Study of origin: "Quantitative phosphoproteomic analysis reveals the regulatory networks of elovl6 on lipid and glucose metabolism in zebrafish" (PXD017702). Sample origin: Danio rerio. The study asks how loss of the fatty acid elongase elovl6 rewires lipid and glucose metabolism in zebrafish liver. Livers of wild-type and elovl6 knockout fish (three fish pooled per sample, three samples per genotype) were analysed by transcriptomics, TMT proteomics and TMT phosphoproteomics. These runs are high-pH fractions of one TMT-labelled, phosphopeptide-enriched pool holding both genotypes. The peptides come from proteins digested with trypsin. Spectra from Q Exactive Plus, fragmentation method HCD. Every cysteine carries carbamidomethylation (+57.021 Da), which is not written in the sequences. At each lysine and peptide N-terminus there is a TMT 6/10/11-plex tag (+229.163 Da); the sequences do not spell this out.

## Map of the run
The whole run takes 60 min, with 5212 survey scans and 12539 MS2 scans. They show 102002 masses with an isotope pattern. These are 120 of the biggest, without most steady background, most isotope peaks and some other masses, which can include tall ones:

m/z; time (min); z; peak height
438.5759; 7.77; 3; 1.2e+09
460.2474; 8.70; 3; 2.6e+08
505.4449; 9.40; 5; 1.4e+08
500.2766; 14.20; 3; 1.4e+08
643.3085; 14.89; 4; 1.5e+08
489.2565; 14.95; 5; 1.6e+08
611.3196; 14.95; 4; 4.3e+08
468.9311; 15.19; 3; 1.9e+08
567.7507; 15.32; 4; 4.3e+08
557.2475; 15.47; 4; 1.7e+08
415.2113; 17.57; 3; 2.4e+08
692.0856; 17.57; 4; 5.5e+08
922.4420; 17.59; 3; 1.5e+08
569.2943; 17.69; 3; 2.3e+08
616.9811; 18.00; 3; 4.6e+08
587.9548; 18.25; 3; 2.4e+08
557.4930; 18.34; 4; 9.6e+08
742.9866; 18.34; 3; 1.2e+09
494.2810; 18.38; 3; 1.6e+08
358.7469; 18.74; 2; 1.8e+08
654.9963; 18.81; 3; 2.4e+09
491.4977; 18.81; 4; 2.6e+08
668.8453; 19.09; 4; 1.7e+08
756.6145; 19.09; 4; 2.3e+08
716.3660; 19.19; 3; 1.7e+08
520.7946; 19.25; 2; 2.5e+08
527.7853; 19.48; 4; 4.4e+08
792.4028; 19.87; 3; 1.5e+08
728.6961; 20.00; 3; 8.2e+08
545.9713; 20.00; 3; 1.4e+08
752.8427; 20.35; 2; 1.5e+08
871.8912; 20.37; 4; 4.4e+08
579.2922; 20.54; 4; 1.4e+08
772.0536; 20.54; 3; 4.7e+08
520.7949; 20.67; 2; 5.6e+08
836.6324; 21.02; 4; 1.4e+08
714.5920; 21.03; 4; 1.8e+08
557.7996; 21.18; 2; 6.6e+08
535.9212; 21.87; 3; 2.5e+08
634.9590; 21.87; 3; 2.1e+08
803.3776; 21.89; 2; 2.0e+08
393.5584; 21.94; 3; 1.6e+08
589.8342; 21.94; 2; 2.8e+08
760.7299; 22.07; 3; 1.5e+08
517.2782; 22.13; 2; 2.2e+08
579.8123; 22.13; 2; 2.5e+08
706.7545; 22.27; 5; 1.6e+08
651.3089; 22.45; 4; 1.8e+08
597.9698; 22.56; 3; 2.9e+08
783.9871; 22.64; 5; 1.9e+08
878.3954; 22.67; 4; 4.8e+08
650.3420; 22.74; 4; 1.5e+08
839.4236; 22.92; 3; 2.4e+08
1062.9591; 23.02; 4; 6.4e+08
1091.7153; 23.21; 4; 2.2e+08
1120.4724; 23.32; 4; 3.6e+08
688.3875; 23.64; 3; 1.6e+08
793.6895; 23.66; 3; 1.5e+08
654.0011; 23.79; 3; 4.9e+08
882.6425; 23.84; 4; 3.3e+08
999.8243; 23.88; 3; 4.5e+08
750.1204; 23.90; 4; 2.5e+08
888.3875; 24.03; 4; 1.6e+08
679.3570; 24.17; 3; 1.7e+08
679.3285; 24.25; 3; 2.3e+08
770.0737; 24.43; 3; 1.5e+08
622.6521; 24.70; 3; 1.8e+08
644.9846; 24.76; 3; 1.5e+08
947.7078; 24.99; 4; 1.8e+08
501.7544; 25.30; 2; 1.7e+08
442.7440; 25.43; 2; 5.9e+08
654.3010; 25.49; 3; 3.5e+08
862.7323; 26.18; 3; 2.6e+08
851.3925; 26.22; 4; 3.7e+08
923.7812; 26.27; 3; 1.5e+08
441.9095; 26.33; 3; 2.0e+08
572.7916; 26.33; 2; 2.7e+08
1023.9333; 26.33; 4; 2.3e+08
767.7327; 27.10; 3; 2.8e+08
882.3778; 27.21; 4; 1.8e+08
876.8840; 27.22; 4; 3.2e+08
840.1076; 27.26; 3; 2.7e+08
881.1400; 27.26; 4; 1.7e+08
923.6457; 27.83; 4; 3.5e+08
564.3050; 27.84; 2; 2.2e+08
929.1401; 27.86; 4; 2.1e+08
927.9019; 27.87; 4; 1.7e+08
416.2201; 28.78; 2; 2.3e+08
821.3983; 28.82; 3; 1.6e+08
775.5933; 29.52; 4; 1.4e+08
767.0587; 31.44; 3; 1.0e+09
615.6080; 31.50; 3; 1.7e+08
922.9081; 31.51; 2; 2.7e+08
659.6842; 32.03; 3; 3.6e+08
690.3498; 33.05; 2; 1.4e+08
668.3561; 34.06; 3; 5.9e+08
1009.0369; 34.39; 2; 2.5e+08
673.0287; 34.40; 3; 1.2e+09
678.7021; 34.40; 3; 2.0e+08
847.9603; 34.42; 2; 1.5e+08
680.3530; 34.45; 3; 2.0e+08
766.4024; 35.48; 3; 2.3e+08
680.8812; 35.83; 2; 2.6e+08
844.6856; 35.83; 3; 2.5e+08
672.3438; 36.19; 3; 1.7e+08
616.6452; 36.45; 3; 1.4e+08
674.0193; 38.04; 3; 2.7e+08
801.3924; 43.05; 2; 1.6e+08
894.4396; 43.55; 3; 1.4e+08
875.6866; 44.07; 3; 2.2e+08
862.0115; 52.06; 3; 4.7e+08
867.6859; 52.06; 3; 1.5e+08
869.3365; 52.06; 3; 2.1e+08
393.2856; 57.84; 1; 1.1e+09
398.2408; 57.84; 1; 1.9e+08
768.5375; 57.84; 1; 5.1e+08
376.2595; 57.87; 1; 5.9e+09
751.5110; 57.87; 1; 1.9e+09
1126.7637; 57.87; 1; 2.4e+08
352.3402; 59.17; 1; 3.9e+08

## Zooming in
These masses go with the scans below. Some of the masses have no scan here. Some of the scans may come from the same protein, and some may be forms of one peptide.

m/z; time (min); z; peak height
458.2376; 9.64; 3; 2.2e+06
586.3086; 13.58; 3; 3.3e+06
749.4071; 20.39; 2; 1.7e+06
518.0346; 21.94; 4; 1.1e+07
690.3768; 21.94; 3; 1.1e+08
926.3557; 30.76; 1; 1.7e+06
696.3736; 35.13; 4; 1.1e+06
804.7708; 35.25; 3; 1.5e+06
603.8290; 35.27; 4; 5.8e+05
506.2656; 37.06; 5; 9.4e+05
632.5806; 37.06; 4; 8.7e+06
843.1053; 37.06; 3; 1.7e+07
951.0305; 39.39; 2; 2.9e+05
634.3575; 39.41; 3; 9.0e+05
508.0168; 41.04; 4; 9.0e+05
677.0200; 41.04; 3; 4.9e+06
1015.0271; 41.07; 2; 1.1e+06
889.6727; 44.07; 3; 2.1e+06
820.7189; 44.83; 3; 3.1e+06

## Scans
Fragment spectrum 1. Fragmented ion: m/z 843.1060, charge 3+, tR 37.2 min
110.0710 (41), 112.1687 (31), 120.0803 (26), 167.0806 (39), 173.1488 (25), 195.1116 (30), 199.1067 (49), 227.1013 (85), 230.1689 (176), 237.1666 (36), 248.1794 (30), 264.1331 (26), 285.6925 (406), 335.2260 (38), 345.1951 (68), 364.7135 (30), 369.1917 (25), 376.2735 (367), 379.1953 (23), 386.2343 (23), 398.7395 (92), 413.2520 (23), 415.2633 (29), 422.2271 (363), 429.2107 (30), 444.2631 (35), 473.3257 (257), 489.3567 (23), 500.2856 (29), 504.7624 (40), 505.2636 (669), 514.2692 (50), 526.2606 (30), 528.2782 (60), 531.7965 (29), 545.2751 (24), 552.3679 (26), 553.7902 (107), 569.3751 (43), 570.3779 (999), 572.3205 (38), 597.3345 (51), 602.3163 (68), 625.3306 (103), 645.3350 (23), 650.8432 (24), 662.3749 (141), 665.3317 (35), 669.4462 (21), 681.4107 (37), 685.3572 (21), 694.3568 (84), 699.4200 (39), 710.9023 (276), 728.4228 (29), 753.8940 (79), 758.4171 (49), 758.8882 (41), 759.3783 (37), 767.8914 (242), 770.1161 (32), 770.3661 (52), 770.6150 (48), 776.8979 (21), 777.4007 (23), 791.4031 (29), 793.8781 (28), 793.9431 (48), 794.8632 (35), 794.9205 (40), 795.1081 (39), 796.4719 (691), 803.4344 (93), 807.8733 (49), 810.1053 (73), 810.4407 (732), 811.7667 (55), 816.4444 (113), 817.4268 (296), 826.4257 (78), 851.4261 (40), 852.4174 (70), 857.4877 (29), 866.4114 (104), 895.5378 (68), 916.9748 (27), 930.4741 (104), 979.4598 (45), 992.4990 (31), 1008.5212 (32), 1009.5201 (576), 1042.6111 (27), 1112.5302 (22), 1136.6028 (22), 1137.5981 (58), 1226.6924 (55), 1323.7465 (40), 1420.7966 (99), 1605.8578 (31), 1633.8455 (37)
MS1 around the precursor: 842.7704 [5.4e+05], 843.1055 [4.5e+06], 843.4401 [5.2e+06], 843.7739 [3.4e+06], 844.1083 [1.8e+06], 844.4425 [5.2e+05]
Candidate: DVQRDPS[Phospho]PPPSFVPEPPK (near certain)
Peak identities:
570.38 y(3)
810.44 prec-H3PO4^3+
796.47 y(5)
505.26 b(7)-H3PO4^2+
1009.52 b(7)-H3PO4
285.69 y(3)^2+
376.27 y(1)
422.23 b(5)^2+
817.43 b(13)-H3PO4^2+
710.90 y(11)^2+
473.33 y(2)
767.89 b(12)-H3PO4^2+
230.17 tag ion
662.37 y(10)^2+
553.79 b(8)-H3PO4^2+
930.47 b(15)-H3PO4^2+
866.41 b(13)^2+
625.33 internal-PPPSFV
1420.80 y(11)
398.74 y(5)^2+
227.10 internal-PE
694.36 b(11)-H3PO4^2+
826.43 b(5)-NH3
602.32 b(9)-H3PO4^2+
895.54 y(6)
345.20 b(1)
528.28 internal-PPSFV
1226.69 y(9)
199.11 internal-PE-CO
807.87 b(12)-H2O^2+
793.94 y(13)-H3PO4^2+
979.46 b(15)^2+
1323.75 y(10)
699.42 y(4)
572.32 b(3)
681.41 y(4)-H2O
1633.85 b(13)-H3PO4
237.17 y(2)^2+
444.26 b(2)
364.71 b(4)^2+
429.21 internal-PPSF
526.26 internal-PPPSF
195.11 internal-PP
728.42 b(4)
1042.61 y(7)
120.08 immonium F
552.37 y(3)-H2O
650.84 b(10)-H3PO4^2+
379.20 internal-PPPS

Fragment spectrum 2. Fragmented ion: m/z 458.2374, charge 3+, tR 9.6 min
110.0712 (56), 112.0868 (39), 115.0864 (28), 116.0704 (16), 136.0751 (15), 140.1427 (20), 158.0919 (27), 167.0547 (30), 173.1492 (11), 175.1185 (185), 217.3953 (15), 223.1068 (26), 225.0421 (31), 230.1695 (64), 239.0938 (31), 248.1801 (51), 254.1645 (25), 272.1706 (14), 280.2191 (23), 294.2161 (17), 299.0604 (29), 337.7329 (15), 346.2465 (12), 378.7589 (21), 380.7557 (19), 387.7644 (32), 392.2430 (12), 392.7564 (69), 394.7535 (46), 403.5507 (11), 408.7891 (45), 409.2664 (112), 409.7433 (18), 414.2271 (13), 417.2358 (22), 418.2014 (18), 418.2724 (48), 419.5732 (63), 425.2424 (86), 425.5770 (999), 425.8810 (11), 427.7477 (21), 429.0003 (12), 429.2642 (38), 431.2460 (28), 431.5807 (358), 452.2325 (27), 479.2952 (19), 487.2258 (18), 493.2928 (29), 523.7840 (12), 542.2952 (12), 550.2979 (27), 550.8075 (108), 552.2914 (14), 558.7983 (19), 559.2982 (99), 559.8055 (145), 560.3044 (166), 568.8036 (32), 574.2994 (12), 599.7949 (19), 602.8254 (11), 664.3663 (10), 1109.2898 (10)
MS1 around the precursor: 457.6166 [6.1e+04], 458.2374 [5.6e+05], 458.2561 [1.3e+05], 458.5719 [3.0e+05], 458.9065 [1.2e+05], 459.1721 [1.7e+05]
Candidate: KSNS[Phospho]QDR (likely)
Peak identities:
425.58 prec-H3PO4^3+
175.12 y(1)
550.81 b(6)-H3PO4^2+
230.17 tag ion
394.75 b(3)^2+
112.09 immonium R-NH3
429.26 b(4)-H3PO4^2+
493.29 b(5)-H3PO4^2+
452.23 prec-H2O^3+
158.09 y(1)-NH3
599.79 b(6)^2+
418.20 y(3)
487.23 y(4)-H3PO4
294.22 b(1)^2+
337.73 b(2)^2+

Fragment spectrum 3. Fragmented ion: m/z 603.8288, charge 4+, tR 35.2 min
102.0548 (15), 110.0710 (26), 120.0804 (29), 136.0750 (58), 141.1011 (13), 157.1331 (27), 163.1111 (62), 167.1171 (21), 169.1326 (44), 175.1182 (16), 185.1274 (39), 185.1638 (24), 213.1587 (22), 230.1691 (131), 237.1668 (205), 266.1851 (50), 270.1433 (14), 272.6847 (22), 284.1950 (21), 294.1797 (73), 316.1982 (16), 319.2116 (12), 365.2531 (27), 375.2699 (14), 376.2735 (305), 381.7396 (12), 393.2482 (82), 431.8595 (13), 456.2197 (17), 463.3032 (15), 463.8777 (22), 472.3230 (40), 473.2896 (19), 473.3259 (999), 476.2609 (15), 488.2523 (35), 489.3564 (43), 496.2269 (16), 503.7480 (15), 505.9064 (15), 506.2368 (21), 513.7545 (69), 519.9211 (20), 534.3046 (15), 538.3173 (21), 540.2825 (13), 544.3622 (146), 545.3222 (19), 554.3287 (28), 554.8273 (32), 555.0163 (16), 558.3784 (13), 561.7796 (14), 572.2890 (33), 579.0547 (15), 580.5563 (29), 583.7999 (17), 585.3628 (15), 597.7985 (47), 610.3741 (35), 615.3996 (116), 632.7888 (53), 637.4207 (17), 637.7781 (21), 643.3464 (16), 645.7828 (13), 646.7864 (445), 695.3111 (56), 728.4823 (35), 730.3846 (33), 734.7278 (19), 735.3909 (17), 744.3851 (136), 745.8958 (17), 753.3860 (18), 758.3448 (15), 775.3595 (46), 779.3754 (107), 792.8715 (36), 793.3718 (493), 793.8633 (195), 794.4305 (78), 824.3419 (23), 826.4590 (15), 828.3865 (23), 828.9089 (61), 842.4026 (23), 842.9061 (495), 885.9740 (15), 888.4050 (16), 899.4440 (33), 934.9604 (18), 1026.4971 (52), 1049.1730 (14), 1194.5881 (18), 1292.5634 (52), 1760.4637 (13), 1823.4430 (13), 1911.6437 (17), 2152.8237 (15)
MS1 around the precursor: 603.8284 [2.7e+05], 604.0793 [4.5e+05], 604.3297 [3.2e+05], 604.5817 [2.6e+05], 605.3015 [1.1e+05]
Candidate: EEPRSES[Phospho]PAPPVVIAAPK (very likely) / EEPRS[Phospho]ESPAPPVVIAAPK (long shot)
Peak identities for the first candidate:
473.33 y(2)
842.91 b(13)^2+
793.37 b(12)^2+
646.79 b(9)^2+
376.27 y(1)
237.17 y(2)^2+
544.36 y(3)
744.39 b(12)-H3PO4^2+
230.17 tag ion
615.40 y(4)
393.25 internal-PPVV
294.18 internal-PPV
513.75 b(7)-H3PO4^2+
695.31 b(10)^2+
1026.50 b(7)-H3PO4
1292.56 b(9)
597.80 b(9)-H3PO4^2+
185.13 internal-IA
728.48 y(5)
488.25 b(2)
899.44 b(14)^2+
157.13 internal-IA-CO
185.16 internal-VI-CO
213.16 internal-VI
272.68 y(3)^2+
284.20 internal-VIA
637.78 b(9)-H2O^2+
934.96 b(15)^2+
1194.59 b(9)-H3PO4
102.05 immonium E
885.97 b(15)-H3PO4^2+

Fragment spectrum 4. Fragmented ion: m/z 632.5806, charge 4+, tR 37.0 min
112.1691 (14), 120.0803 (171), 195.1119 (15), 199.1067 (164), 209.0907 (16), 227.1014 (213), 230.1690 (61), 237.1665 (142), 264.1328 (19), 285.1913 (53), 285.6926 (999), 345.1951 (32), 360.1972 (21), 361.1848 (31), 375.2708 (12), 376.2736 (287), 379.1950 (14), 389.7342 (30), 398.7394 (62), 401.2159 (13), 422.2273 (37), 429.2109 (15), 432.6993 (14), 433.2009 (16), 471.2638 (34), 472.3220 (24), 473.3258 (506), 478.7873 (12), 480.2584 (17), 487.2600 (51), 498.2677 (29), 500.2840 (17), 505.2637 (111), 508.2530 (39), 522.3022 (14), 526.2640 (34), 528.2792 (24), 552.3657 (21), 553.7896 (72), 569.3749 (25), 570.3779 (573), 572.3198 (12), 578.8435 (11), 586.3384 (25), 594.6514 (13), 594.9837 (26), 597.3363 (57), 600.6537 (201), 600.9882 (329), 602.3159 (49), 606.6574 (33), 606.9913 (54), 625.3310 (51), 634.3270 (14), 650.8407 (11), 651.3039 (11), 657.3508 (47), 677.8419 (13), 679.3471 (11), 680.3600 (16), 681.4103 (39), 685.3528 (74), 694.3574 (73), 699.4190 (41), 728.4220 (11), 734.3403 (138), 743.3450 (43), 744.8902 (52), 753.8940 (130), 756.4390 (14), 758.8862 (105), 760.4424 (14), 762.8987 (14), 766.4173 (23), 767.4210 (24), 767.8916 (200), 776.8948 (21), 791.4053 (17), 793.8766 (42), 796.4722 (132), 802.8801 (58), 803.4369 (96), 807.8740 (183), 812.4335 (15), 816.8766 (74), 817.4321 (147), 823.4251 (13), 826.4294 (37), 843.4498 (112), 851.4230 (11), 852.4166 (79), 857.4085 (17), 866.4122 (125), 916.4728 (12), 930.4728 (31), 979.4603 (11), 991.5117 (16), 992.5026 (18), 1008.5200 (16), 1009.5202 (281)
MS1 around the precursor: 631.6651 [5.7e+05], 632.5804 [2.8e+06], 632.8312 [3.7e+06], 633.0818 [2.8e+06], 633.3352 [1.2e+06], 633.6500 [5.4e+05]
The same neutral mass as scan 1, at another charge and at about the same time. The peaks in common include that scan's y(1), y(2), y(2)^2+, y(3), y(3)^2+, y(4), y(5) and y(5)^2+.
Candidate: DVQRDPS[Phospho]PPPSFVPEPPK (near certain)
Peak identities:
285.69 y(3)^2+
570.38 y(3)
473.33 y(2)
376.27 y(1)
1009.52 b(7)-H3PO4
227.10 internal-PE
767.89 b(12)-H3PO4^2+
807.87 b(12)-H2O^2+
120.08 immonium F
199.11 internal-PE-CO
817.43 b(13)-H3PO4^2+
237.17 y(2)^2+
734.34 b(11)-H2O^2+
796.47 y(5)
866.41 b(13)^2+
843.45 b(5)
505.26 b(7)-H3PO4^2+
816.88 b(12)^2+
694.36 b(11)-H3PO4^2+
553.79 b(8)-H3PO4^2+
398.74 y(5)^2+
230.17 tag ion
625.33 internal-PPPSFV
602.32 b(9)-H3PO4^2+
743.35 b(11)^2+
699.42 y(4)
681.41 y(4)-H2O
422.23 b(5)^2+
526.26 internal-PPPSF
345.20 b(1)
930.47 b(15)-H3PO4^2+
389.73 y(5)-H2O^2+
528.28 internal-PPSFV
552.37 y(3)-H2O
857.41 b(13)-H2O^2+
209.09 internal-PE-H2O
195.11 internal-PP
429.21 internal-PPSF
379.20 internal-PPPS
572.32 b(3)
979.46 b(15)^2+
650.84 b(10)-H3PO4^2+
651.30 b(9)^2+
728.42 b(4)

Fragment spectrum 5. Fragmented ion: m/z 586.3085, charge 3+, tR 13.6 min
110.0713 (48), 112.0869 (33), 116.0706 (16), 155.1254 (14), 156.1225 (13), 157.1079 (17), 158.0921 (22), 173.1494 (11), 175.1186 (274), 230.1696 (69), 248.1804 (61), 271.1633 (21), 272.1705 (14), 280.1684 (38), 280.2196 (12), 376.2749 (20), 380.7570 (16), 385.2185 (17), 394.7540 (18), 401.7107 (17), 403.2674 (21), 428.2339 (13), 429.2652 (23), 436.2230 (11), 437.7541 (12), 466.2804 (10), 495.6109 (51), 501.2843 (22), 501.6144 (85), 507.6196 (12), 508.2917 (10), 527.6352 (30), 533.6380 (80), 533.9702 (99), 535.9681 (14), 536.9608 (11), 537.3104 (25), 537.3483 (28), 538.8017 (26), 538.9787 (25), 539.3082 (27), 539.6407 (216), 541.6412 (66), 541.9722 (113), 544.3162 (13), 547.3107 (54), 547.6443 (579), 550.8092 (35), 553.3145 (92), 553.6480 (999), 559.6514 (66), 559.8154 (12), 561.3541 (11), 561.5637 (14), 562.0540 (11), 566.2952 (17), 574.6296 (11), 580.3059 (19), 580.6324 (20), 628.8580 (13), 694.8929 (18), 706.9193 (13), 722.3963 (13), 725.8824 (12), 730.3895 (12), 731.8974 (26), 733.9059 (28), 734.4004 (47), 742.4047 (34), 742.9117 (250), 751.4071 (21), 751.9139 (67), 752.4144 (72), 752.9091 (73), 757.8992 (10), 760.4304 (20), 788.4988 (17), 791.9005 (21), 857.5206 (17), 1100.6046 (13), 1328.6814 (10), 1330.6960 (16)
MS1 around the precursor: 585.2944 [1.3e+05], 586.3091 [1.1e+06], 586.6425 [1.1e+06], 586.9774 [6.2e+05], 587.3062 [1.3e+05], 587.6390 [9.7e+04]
Candidate: KSNS[Phospho]QDRLDR (near certain)
Peak identities:
553.65 prec-H3PO4^3+
175.12 y(1)
742.91 b(9)-H3PO4^2+
230.17 tag ion
280.17 y(4)^2+
550.81 b(6)-H3PO4^2+
112.09 immonium R-NH3
429.27 b(4)-H3PO4^2+
158.09 y(1)-NH3
791.90 b(9)^2+
271.16 y(4)-H2O^2+
580.63 prec-NH3^3+
580.31 prec-H2O^3+
394.75 b(3)^2+
401.71 y(6)^2+
157.11 y(1)-H2O
788.50 b(3)
857.52 b(4)-H3PO4
385.22 y(3)-H2O
628.86 b(7)-H3PO4^2+
1100.60 b(6)-H3PO4
436.22 y(7)-H3PO4^2+

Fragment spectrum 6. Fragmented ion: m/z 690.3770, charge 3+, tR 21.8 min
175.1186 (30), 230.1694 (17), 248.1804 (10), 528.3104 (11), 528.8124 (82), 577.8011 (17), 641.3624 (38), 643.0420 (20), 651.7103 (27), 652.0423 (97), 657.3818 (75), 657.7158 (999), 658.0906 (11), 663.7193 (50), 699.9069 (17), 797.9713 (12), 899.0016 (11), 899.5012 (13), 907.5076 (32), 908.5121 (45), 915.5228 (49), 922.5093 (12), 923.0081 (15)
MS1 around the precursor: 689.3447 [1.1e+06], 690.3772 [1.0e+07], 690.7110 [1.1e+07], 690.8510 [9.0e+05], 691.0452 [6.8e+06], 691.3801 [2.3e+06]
Candidate: KS[Phospho]REDLSAAPVTTR (very likely)
Peak identities:
657.72 prec-H3PO4^3+
528.81 b(5)-H3PO4^2+
915.52 y(9)
175.12 y(1)
577.80 b(5)^2+
230.17 tag ion
699.91 b(9)-H3PO4^2+
899.50 b(13)-H3PO4^2+ iso1
797.97 b(11)-H3PO4^2+
899.00 b(13)-H3PO4^2+

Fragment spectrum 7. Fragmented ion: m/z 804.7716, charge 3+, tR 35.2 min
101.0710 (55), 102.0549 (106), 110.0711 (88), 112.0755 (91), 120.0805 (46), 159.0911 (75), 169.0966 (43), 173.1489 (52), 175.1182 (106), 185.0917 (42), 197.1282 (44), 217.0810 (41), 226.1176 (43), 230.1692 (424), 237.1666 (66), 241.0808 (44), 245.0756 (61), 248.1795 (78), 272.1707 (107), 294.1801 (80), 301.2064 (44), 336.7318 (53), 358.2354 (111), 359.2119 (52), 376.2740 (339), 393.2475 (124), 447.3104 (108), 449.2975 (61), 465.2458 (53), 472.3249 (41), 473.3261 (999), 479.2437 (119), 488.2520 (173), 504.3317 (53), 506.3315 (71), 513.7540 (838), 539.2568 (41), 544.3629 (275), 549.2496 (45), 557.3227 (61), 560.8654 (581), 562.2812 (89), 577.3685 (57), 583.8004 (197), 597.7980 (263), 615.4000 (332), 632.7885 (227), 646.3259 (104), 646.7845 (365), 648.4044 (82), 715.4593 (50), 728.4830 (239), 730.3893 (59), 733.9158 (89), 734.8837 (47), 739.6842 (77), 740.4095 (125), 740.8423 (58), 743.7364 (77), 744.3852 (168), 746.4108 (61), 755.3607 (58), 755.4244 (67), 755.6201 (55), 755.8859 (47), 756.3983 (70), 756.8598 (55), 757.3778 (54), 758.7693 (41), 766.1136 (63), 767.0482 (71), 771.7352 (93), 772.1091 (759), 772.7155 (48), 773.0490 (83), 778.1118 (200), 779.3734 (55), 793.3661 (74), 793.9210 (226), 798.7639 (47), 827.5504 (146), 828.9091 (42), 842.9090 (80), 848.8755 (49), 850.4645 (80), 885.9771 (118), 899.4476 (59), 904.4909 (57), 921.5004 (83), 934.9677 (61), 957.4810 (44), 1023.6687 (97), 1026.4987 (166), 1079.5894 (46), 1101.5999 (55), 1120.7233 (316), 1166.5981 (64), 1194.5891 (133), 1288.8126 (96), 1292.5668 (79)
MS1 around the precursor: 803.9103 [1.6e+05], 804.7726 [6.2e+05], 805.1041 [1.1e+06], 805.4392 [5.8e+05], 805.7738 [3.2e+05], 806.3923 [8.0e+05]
The same neutral mass as scan 3, at another charge and at about the same time. The peaks in common include that scan's b(14)^2+, b(15)^2+, y(1), y(2), y(2)^2+, y(3), y(4) and y(5).
Candidate: EEPRSES[Phospho]PAPPVVIAAPK (near certain)
Peak identities:
473.33 y(2)
513.75 b(7)-H3PO4^2+
772.11 prec-H3PO4^3+
560.87 y(9)^2+
230.17 tag ion
646.78 b(9)^2+
376.27 y(1)
615.40 y(4)
1120.72 y(9)
544.36 y(3)
597.80 b(9)-H3PO4^2+
728.48 y(5)
793.92 b(13)-H3PO4^2+
488.25 b(2)
744.39 b(12)-H3PO4^2+
1026.50 b(7)-H3PO4
827.55 y(6)
1194.59 b(9)-H3PO4
393.25 internal-PPVV
479.24 b(6)^2+
885.98 b(15)-H3PO4^2+
102.05 immonium E
646.33 b(10)-H3PO4^2+
1023.67 y(8)
1288.81 y(11)
562.28 b(8)-H3PO4^2+
921.50 b(16)-H3PO4^2+
850.46 b(14)-H3PO4^2+
294.18 internal-PPV
842.91 b(13)^2+
1292.57 b(9)
793.37 b(12)^2+
506.33 internal-PPVVI
237.17 y(2)^2+
934.97 b(15)^2+
899.45 b(14)^2+
577.37 internal-PPVVIA
359.21 b(1)
798.76 prec-H2O^3+
957.48 b(6)
197.13 internal-PV
169.10 internal-PA
217.08 internal-SE

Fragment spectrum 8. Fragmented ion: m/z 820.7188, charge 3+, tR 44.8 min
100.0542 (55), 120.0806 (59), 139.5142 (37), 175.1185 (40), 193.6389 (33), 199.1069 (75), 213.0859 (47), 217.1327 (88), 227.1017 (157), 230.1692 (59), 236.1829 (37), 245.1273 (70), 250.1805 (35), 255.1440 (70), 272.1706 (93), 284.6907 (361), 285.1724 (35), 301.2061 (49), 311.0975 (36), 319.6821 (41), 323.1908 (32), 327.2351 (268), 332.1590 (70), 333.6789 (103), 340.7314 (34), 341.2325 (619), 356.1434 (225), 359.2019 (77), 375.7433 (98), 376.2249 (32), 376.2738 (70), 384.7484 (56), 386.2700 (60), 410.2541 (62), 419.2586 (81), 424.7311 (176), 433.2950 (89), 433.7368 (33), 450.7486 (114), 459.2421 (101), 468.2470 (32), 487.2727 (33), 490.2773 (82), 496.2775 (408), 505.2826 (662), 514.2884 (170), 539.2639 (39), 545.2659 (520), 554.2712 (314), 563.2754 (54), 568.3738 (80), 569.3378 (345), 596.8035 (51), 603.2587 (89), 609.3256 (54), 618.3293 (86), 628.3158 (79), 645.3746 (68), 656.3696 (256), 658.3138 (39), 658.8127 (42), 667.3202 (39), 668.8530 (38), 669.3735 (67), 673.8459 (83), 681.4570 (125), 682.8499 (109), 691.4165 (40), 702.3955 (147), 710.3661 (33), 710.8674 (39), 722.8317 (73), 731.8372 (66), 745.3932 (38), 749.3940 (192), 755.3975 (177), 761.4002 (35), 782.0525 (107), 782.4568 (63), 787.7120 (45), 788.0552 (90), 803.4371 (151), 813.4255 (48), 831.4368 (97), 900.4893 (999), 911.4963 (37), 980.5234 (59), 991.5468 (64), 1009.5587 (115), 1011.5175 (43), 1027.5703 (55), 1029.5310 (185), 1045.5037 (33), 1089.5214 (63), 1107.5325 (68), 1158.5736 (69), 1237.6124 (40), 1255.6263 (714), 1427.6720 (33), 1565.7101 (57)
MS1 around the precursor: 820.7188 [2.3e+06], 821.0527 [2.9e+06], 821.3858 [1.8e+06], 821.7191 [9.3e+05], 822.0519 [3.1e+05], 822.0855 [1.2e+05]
Candidate: RLS[Phospho]ISS[Phospho]GDPEEPFSPLSPR (likely) / RLS[Phospho]IS[Phospho]SGDPEEPFSPLSPR (long shot)
Peak identities for the first candidate:
900.49 y(8)
1255.63 y(11)
341.23 b(4)-H3PO4^2+
284.69 b(3)-H3PO4^2+
569.34 y(5)
554.27 b(8)-H3PO4^2+
656.37 y(6)
356.14 internal-PEE
1029.53 y(9)
424.73 b(5)-H2O^2+
227.10 internal-PE
803.44 y(7)
681.46 b(4)-H3PO4
450.75 y(8)^2+
333.68 b(3)^2+
272.17 y(2)
788.06 prec-H3PO4^3+
603.26 b(8)^2+
217.13 internal-PF-CO
568.37 b(3)-H3PO4
628.32 y(11)^2+
359.20 y(3)
199.11 internal-PE-CO
255.14 y(2)-NH3
332.16 internal-PFS
245.13 internal-PF
1158.57 y(10)
1107.53 b(8)-H3PO4
731.84 b(11)-H3PO4^2+
386.27 b(1)
230.17 tag ion
120.08 immonium F
384.75 b(5)-H3PO4^2+
213.09 internal-DP
1011.52 y(9)-H2O
319.68 y(6)-H2O^2+
175.12 y(1)
1237.61 y(11)-H2O
667.32 b(10)-H3PO4^2+
285.17 y(5)^2+
250.18 b(2)^2+
193.64 b(1)^2+
433.74 b(5)^2+
1427.67 y(13)
468.25 b(6)-H3PO4^2+

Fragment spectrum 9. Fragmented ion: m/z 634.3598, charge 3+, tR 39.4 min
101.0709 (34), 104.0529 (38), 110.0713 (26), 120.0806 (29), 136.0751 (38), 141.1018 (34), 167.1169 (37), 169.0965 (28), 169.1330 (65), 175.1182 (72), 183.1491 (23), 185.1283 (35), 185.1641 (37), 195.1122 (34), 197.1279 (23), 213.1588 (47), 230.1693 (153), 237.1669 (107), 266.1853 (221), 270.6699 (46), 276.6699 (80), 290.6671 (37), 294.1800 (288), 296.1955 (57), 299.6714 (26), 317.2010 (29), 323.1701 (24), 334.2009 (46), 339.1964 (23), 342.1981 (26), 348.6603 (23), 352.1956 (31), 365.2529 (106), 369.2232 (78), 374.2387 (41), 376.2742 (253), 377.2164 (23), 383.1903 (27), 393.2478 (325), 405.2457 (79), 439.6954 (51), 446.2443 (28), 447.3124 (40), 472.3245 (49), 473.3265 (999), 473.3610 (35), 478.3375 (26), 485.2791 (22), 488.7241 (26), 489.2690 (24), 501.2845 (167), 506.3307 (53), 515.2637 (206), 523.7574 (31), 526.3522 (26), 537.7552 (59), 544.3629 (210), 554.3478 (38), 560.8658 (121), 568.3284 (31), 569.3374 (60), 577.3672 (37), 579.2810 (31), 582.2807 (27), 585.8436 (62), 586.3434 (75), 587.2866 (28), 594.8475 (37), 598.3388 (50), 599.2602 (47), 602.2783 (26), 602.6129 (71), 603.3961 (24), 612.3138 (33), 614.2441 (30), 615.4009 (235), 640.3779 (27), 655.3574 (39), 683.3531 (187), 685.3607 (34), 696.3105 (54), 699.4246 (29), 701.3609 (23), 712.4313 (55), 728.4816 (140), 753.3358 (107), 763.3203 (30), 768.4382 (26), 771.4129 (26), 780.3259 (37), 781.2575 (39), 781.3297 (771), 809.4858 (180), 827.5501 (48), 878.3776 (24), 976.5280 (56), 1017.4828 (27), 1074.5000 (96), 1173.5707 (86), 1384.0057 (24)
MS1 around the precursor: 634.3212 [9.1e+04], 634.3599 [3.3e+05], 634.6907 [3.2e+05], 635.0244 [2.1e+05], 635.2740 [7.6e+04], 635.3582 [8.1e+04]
Relative to scan 3, the neutral mass is about 511.23 Da lighter. Shared peaks include scan 3's y(1), y(2), y(2)^2+, y(3), y(4) and y(5). Shifted by that mass: scan 3's b(9) to 781.33 (b(5) here).
Candidate: SES[Phospho]PAPPVVIAAPK (near certain)
Peak identities:
473.33 y(2)
781.33 b(5)
393.25 internal-PPVV
294.18 internal-PPV
376.27 y(1)
615.40 y(4)
544.36 y(3)
515.26 b(3)-H3PO4
683.35 b(5)-H3PO4
230.17 tag ion
728.48 y(5)
560.87 y(9)^2+
237.17 y(2)^2+
753.34 a(5)
1074.50 b(8)
1173.57 b(9)
169.13 internal-PV-CO
296.20 internal-PVV
976.53 b(8)-H3PO4
506.33 internal-PPVVI
827.55 y(6)
213.16 internal-VI
185.16 internal-VI-CO
577.37 internal-PPVVIA
167.12 internal-PP-CO
185.13 internal-IA
195.11 internal-PP
141.10 internal-PA-CO
612.31 b(4)-H3PO4
763.32 b(5)-H2O
317.20 b(1)
446.24 b(2)
169.10 internal-PA
526.35 y(3)-H2O
878.38 b(6)
197.13 internal-PV

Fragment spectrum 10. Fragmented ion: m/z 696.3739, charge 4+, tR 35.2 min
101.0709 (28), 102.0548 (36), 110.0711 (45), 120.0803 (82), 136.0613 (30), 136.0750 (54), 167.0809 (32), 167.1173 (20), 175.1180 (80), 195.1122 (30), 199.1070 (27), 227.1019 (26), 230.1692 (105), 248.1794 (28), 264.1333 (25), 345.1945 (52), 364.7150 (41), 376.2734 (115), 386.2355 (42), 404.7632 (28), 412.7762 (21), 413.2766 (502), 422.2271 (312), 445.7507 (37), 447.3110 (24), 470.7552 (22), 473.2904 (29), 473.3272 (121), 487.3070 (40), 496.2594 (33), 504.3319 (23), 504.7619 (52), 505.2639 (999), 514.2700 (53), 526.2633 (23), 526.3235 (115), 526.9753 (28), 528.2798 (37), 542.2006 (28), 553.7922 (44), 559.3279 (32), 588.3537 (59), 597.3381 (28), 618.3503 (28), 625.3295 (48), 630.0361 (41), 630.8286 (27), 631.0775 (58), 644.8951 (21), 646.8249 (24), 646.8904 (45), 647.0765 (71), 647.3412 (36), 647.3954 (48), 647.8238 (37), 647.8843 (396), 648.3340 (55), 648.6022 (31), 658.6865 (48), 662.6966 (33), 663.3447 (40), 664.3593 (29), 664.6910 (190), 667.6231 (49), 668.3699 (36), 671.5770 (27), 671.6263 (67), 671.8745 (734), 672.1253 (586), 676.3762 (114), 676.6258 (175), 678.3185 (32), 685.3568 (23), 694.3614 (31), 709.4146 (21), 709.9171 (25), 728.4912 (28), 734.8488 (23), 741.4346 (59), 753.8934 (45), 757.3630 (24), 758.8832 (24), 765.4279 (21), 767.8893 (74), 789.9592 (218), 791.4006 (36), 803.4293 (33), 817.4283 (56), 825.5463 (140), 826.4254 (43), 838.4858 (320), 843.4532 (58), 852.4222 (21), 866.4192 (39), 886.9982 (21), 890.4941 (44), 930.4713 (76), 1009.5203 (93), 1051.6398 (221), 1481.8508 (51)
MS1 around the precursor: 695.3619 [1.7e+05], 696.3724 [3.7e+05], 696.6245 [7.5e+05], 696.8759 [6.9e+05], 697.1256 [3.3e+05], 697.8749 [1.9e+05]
Compared with scan 1, this peptide measures about 255.17 Da heavier. The peaks in common include scan 1's b(1), b(4)^2+, b(5)^2+ and b(13)^2+. Moved by the same mass, divided by the ion's charge: that scan's y(2) to 728.49 (y(4) here), y(3) to 825.55 (y(5) here), y(3)^2+ to 413.28 (y(5)^2+ here), y(5) to 1051.64 (y(7) here), y(5)^2+ to 526.32 (y(7)^2+ here).
Candidate: DVQRDPS[Phospho]PPPSFVPEPPKVR (near certain)
Peak identities:
505.26 b(7)-H3PO4^2+
671.87 prec-H3PO4^4+
672.13 prec-H3PO4^4+ iso1
413.28 y(5)^2+
838.49 y(13)^2+
422.23 b(5)^2+
1051.64 y(7)
789.96 y(12)^2+
825.55 y(5)
526.32 y(7)^2+
230.17 tag ion
1009.52 b(7)-H3PO4
120.08 immonium F
175.12 y(1)
930.47 b(15)-H3PO4^2+
767.89 b(12)-H3PO4^2+
741.43 y(11)^2+
843.45 b(5)
817.43 b(13)-H3PO4^2+
345.19 b(1)
1481.85 y(11)
625.33 internal-PPPSFV
553.79 b(8)-H3PO4^2+
826.43 b(5)-NH3
364.72 b(4)^2+
866.42 b(13)^2+
528.28 internal-PPSFV
102.05 immonium E
647.34 y(15)^3+
559.33 y(13)^3+
694.36 b(11)-H3PO4^2+
195.11 internal-PP
404.76 y(5)-NH3^2+
728.49 y(4)
101.07 immonium Q
526.98 y(12)^3+
199.11 internal-PE-CO
227.10 internal-PE
526.26 internal-PPPSF
470.76 b(6)^2+
167.12 internal-PP-CO

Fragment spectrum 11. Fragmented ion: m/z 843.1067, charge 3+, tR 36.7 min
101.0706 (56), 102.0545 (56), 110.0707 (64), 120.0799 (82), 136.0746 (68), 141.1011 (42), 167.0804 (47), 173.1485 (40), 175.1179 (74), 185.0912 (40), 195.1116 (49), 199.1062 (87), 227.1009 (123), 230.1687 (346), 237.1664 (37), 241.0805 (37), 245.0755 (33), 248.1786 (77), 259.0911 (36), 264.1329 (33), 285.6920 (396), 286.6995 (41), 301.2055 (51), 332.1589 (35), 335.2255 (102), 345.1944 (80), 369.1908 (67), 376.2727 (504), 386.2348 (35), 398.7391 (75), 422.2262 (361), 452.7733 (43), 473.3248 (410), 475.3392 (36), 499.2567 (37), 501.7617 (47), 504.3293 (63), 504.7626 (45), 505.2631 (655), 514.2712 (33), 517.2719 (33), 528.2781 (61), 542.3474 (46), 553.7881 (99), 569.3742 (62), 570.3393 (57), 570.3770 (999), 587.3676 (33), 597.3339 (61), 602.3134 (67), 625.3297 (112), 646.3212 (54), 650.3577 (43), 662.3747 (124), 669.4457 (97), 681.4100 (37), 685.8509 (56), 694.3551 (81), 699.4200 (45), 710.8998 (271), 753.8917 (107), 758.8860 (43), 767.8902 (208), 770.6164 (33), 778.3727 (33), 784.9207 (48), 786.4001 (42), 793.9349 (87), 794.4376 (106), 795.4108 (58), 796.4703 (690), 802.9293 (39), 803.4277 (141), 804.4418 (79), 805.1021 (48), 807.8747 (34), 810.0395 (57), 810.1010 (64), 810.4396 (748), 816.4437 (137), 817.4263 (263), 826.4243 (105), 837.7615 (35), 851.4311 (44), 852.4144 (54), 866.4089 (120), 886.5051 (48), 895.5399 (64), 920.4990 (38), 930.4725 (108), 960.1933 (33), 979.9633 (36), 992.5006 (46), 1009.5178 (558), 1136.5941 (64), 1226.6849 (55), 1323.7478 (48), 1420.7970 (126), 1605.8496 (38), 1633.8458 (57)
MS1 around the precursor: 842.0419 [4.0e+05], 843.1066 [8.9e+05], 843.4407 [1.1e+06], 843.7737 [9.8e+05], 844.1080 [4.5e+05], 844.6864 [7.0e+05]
Same precursor as scan 1. The peaks in common include scan 1's y(5), y(5)^2+, y(6), y(9), y(10), y(10)^2+, y(11) and y(11)^2+.
Candidate: DVQRDPS[Phospho]PPPSFVPEPPK (near certain)
Peak identities:
570.38 y(3)
810.44 prec-H3PO4^3+
796.47 y(5)
505.26 b(7)-H3PO4^2+
1009.52 b(7)-H3PO4
376.27 y(1)
473.32 y(2)
285.69 y(3)^2+
422.23 b(5)^2+
230.17 tag ion
710.90 y(11)^2+
817.43 b(13)-H3PO4^2+
767.89 b(12)-H3PO4^2+
1420.80 y(11)
662.37 y(10)^2+
227.10 internal-PE
866.41 b(13)^2+
625.33 internal-PPPSFV
930.47 b(15)-H3PO4^2+
794.44 y(13)-H3PO4^2+ iso1
826.42 b(5)-NH3
553.79 b(8)-H3PO4^2+
199.11 internal-PE-CO
793.93 y(13)-H3PO4^2+
120.08 immonium F
694.36 b(11)-H3PO4^2+
345.19 b(1)
398.74 y(5)^2+
602.31 b(9)-H3PO4^2+
895.54 y(6)
528.28 internal-PPSFV
1633.85 b(13)-H3PO4
101.07 immonium Q
102.05 immonium E
1226.68 y(9)
195.11 internal-PP
1323.75 y(10)
167.08 internal-PS-H2O
699.42 y(4)
185.09 internal-PS
499.26 internal-VQRD
681.41 y(4)-H2O
237.17 y(2)^2+
332.16 internal-PSF
807.87 b(12)-H2O^2+

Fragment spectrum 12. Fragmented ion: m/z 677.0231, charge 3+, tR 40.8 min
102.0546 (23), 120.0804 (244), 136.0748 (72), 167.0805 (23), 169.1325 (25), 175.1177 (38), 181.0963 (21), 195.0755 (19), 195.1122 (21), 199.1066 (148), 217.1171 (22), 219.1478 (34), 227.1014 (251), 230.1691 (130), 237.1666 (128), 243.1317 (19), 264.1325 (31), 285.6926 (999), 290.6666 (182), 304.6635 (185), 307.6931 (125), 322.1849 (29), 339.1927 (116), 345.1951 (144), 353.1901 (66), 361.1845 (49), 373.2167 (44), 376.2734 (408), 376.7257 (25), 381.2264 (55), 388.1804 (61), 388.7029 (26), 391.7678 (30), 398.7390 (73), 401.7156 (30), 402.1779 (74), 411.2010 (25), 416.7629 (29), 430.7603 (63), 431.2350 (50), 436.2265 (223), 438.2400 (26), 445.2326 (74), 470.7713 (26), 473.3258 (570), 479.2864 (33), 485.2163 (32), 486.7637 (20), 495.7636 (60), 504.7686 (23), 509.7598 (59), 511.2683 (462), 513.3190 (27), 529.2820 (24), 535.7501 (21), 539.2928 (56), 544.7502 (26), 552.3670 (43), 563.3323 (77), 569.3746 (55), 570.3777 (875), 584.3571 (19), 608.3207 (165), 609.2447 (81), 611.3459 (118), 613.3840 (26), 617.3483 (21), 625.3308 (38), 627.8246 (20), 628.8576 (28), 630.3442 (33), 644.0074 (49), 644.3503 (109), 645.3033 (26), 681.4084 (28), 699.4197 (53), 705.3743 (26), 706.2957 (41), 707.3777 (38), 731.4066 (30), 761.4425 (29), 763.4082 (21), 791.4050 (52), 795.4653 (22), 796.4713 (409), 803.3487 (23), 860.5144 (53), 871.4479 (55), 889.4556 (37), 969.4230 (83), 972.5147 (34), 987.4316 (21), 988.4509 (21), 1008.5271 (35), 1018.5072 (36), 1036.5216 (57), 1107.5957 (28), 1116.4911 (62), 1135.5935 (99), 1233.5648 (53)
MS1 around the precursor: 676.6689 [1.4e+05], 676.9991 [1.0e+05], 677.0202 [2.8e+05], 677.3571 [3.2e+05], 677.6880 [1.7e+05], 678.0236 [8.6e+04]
Against scan 4, this peptide measures about 498.25 Da lighter. The peaks in common include that scan's y(1), y(2), y(2)^2+, y(3), y(3)^2+, y(4), y(5) and y(5)^2+.
Candidate: DPS[Phospho]PPPSFVPEPPK (near certain)
Peak identities:
285.69 y(3)^2+
570.38 y(3)
473.33 y(2)
511.27 b(3)-H3PO4
796.47 y(5)
376.27 y(1)
227.10 internal-PE
120.08 immonium F
608.32 b(4)-H3PO4
199.11 internal-PE-CO
345.20 b(1)
230.17 tag ion
237.17 y(2)^2+
644.35 prec-H3PO4^3+
1135.59 b(9)-H3PO4
969.42 b(7)-H2O
609.24 b(3)
398.74 y(5)^2+
1116.49 b(8)-H2O
1036.52 b(8)-H3PO4
1233.56 b(9)
699.42 y(4)
552.37 y(3)-H2O
706.30 b(4)
625.33 internal-PPPSFV
889.46 b(7)-H3PO4
681.41 y(4)-H2O
705.37 b(5)-H3PO4
102.05 immonium E
803.35 b(5)
987.43 b(7)
195.11 internal-PP

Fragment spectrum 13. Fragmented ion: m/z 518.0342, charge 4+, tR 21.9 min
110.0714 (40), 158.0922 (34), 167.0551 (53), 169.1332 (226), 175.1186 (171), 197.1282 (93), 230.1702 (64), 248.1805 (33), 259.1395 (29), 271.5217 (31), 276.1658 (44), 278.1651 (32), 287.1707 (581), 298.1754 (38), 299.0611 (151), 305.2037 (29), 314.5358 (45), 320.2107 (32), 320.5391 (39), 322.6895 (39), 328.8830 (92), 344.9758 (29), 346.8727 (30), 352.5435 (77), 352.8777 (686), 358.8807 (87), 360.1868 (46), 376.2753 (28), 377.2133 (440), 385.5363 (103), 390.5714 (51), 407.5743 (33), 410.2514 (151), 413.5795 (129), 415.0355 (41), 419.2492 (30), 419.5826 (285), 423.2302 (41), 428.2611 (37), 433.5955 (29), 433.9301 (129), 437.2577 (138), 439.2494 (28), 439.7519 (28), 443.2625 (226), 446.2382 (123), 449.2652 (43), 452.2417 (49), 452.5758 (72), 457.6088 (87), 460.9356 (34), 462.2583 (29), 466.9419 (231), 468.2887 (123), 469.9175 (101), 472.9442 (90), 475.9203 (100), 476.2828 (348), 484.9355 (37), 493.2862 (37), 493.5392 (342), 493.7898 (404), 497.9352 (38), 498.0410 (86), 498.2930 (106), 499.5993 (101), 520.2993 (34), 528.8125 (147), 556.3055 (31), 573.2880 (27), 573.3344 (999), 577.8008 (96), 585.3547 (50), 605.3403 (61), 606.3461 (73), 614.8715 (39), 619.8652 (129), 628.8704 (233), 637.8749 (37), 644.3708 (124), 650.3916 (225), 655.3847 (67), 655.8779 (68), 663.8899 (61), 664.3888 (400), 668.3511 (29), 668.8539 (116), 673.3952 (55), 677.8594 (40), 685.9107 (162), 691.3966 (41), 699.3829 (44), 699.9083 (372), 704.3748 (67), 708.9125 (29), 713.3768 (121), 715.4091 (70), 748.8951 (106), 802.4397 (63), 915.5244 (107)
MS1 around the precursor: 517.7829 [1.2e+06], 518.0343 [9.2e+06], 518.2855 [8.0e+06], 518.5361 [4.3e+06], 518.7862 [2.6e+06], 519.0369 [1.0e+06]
Same neutral mass as scan 6, at another charge and at about the same time. The peaks in common include scan 6's b(5)^2+, y(1) and y(9).
Candidate: KS[Phospho]REDLSAAPVTTR (near certain)
Peak identities:
573.33 y(5)
287.17 y(5)^2+
377.21 y(3)
493.79 prec-H3PO4^4+ iso1
664.39 b(8)-H3PO4^2+
699.91 b(9)-H3PO4^2+
476.28 y(4)
493.54 prec-H3PO4^4+
628.87 b(7)-H3PO4^2+
169.13 internal-PV-CO
175.12 y(1)
528.81 b(5)-H3PO4^2+
644.37 y(6)
713.38 b(8)^2+
668.85 b(7)-H2O^2+
915.52 y(9)
748.90 b(9)^2+
385.54 b(5)^3+
499.60 b(9)^3+
475.92 b(8)^3+
577.80 b(5)^2+
197.13 internal-PV
452.58 b(7)^3+ iso1
715.41 y(7)
704.37 b(8)-H2O^2+
230.17 tag ion
802.44 y(8)
585.35 b(6)-H3PO4^2+
452.24 b(7)^3+
360.19 y(3)-NH3
276.17 y(2)
449.27 y(9)-H2O^2+
423.23 b(6)^3+
677.86 b(7)^2+
322.69 y(6)^2+
298.18 internal-PVT
158.09 y(1)-NH3
278.17 y(5)-H2O^2+
556.31 y(5)-NH3
259.14 y(2)-NH3

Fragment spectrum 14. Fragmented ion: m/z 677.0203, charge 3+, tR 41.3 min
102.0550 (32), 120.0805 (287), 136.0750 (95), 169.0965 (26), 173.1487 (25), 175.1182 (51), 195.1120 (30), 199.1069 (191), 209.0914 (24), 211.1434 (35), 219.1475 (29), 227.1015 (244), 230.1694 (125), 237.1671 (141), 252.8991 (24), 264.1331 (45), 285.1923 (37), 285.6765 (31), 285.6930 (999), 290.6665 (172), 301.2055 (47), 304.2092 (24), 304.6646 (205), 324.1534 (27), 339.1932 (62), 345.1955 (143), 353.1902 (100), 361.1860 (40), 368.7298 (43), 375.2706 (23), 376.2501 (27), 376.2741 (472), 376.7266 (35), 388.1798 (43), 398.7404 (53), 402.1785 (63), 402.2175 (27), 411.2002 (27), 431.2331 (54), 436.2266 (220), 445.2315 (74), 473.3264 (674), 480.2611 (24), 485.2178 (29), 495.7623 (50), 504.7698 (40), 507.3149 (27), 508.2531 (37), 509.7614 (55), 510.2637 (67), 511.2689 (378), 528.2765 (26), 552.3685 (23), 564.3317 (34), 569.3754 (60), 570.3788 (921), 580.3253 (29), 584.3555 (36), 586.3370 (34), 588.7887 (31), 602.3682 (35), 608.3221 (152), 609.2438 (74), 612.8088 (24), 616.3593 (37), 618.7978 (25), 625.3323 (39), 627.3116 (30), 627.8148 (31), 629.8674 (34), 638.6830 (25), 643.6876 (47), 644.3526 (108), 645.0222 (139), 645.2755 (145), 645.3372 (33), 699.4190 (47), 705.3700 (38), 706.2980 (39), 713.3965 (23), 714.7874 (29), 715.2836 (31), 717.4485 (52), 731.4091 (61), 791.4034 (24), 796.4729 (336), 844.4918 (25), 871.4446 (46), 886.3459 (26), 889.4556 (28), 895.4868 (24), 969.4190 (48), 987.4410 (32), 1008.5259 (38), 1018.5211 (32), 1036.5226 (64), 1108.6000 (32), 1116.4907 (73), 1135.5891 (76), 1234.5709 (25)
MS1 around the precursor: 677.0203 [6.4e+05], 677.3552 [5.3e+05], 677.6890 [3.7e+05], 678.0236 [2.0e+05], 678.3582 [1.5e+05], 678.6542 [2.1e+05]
Same precursor as scan 12. The peaks in common include scan 12's y(1), y(2), y(2)^2+, y(3), y(3)^2+, y(4), y(5) and y(5)^2+.
Candidate: DPS[Phospho]PPPSFVPEPPK (near certain)
Peak identities:
285.69 y(3)^2+
570.38 y(3)
473.33 y(2)
376.27 y(1)
511.27 b(3)-H3PO4
796.47 y(5)
120.08 immonium F
227.10 internal-PE
199.11 internal-PE-CO
608.32 b(4)-H3PO4
345.20 b(1)
237.17 y(2)^2+
230.17 tag ion
644.35 prec-H3PO4^3+
1135.59 b(9)-H3PO4
609.24 b(3)
1116.49 b(8)-H2O
1036.52 b(8)-H3PO4
398.74 y(5)^2+
969.42 b(7)-H2O
699.42 y(4)
706.30 b(4)
625.33 internal-PPPSFV
705.37 b(5)-H3PO4
102.06 immonium E
987.44 b(7)
195.11 internal-PP
889.46 b(7)-H3PO4
324.15 internal-PEP
528.28 internal-PPSFV
209.09 internal-PE-H2O
552.37 y(3)-H2O

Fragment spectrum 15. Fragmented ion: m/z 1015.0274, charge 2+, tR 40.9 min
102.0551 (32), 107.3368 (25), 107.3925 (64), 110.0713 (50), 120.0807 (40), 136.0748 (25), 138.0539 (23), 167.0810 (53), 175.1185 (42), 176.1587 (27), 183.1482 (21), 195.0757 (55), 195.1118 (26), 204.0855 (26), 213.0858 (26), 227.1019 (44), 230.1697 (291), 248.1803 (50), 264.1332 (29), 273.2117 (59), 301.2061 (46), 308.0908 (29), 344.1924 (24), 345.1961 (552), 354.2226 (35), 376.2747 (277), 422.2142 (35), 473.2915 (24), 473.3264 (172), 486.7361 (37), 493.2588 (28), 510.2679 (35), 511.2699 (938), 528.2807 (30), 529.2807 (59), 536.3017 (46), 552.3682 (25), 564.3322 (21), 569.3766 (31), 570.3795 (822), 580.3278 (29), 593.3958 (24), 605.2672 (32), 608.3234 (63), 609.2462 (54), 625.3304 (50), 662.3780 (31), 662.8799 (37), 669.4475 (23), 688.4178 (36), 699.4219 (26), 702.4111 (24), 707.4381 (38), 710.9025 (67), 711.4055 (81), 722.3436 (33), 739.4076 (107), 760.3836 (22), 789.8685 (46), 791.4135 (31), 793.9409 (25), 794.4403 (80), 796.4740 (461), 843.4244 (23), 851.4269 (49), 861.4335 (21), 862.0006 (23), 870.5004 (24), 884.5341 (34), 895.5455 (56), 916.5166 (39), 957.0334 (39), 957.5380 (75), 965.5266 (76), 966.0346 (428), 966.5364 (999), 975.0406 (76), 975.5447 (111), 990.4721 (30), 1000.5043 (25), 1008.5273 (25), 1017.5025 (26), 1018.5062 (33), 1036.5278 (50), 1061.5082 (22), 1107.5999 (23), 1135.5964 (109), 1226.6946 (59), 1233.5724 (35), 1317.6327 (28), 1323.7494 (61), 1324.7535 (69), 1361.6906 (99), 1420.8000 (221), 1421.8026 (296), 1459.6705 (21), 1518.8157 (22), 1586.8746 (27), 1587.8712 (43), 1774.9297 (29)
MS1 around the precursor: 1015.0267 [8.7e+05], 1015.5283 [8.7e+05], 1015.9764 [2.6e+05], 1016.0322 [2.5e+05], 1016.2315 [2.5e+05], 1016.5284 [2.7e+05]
Same neutral mass as scan 14, in a different charge state and at about the same time. Shared peaks include scan 14's b(1), b(3), y(1), y(2), y(3), y(4) and y(5).
Candidate: DPS[Phospho]PPPSFVPEPPK (near certain)
Peak identities:
511.27 b(3)-H3PO4
570.38 y(3)
345.20 b(1)
796.47 y(5)
966.03 prec-H3PO4^2+
1421.80 y(11) iso1
230.17 tag ion
376.27 y(1)
1420.80 y(11)
473.33 y(2)
1135.60 b(9)-H3PO4
1361.69 b(11)-H3PO4
711.41 y(11)^2+ iso1
1324.75 y(10) iso1
710.90 y(11)^2+
608.32 b(4)-H3PO4
1323.75 y(10)
1226.69 y(9)
895.55 y(6)
609.25 b(3)
625.33 internal-PPPSFV
1036.53 b(8)-H3PO4
227.10 internal-PE
1587.87 y(13)-H3PO4 iso1
120.08 immonium F
662.88 y(10)^2+ iso1
1233.57 b(9)
102.06 immonium E
662.38 y(10)^2+
528.28 internal-PPSFV
1586.87 y(13)-H3PO4
195.11 internal-PP
699.42 y(4)
793.94 y(13)-H3PO4^2+
552.37 y(3)-H2O
1459.67 b(11)

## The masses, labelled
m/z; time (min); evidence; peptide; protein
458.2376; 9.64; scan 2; KSNS[Phospho]QDR (uncertain); tjp2a, if the peptide is right
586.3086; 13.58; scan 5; KSNS[Phospho]QDRLDR; tjp2a
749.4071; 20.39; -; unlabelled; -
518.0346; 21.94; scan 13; KS[Phospho]REDLSAAPVTTR; tjp2a
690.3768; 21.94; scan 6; KS[Phospho]REDLSAAPVTTR; tjp2a
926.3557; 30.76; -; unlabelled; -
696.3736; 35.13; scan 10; DVQRDPS[Phospho]PPPSFVPEPPKVR; tjp2a
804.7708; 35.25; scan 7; EEPRSES[Phospho]PAPPVVIAAPK; tjp2a
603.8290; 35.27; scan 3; EEPRSES[Phospho]PAPPVVIAAPK (site uncertain); tjp2a
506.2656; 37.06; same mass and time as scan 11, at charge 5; DVQRDPS[Phospho]PPPSFVPEPPK; tjp2a
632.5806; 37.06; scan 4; DVQRDPS[Phospho]PPPSFVPEPPK; tjp2a
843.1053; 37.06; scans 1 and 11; DVQRDPS[Phospho]PPPSFVPEPPK; tjp2a
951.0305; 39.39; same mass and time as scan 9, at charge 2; SES[Phospho]PAPPVVIAAPK; tjp2a
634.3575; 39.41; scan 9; SES[Phospho]PAPPVVIAAPK; tjp2a
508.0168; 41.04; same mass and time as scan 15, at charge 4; DPS[Phospho]PPPSFVPEPPK; tjp2a
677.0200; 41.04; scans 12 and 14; DPS[Phospho]PPPSFVPEPPK; tjp2a
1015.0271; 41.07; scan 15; DPS[Phospho]PPPSFVPEPPK; tjp2a
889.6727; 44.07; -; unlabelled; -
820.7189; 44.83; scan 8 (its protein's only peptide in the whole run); RLS[Phospho]ISS[Phospho]GDPEEPFSPLSPR (site uncertain); lsp1b (rests on one peptide)

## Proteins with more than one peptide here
- Scans 1, 3, 4, 5, 6, 7, 9, 10, 11, 12, 13, 14 and 15: 7 peptides of Tight junction protein ZO-2a isoform X1 (tjp2a, A0A8M3B637). These scans cover residues 378-387, 570-587, 809-822 and 1087-1106 of its 1280 residues. Scan 2 may belong here too.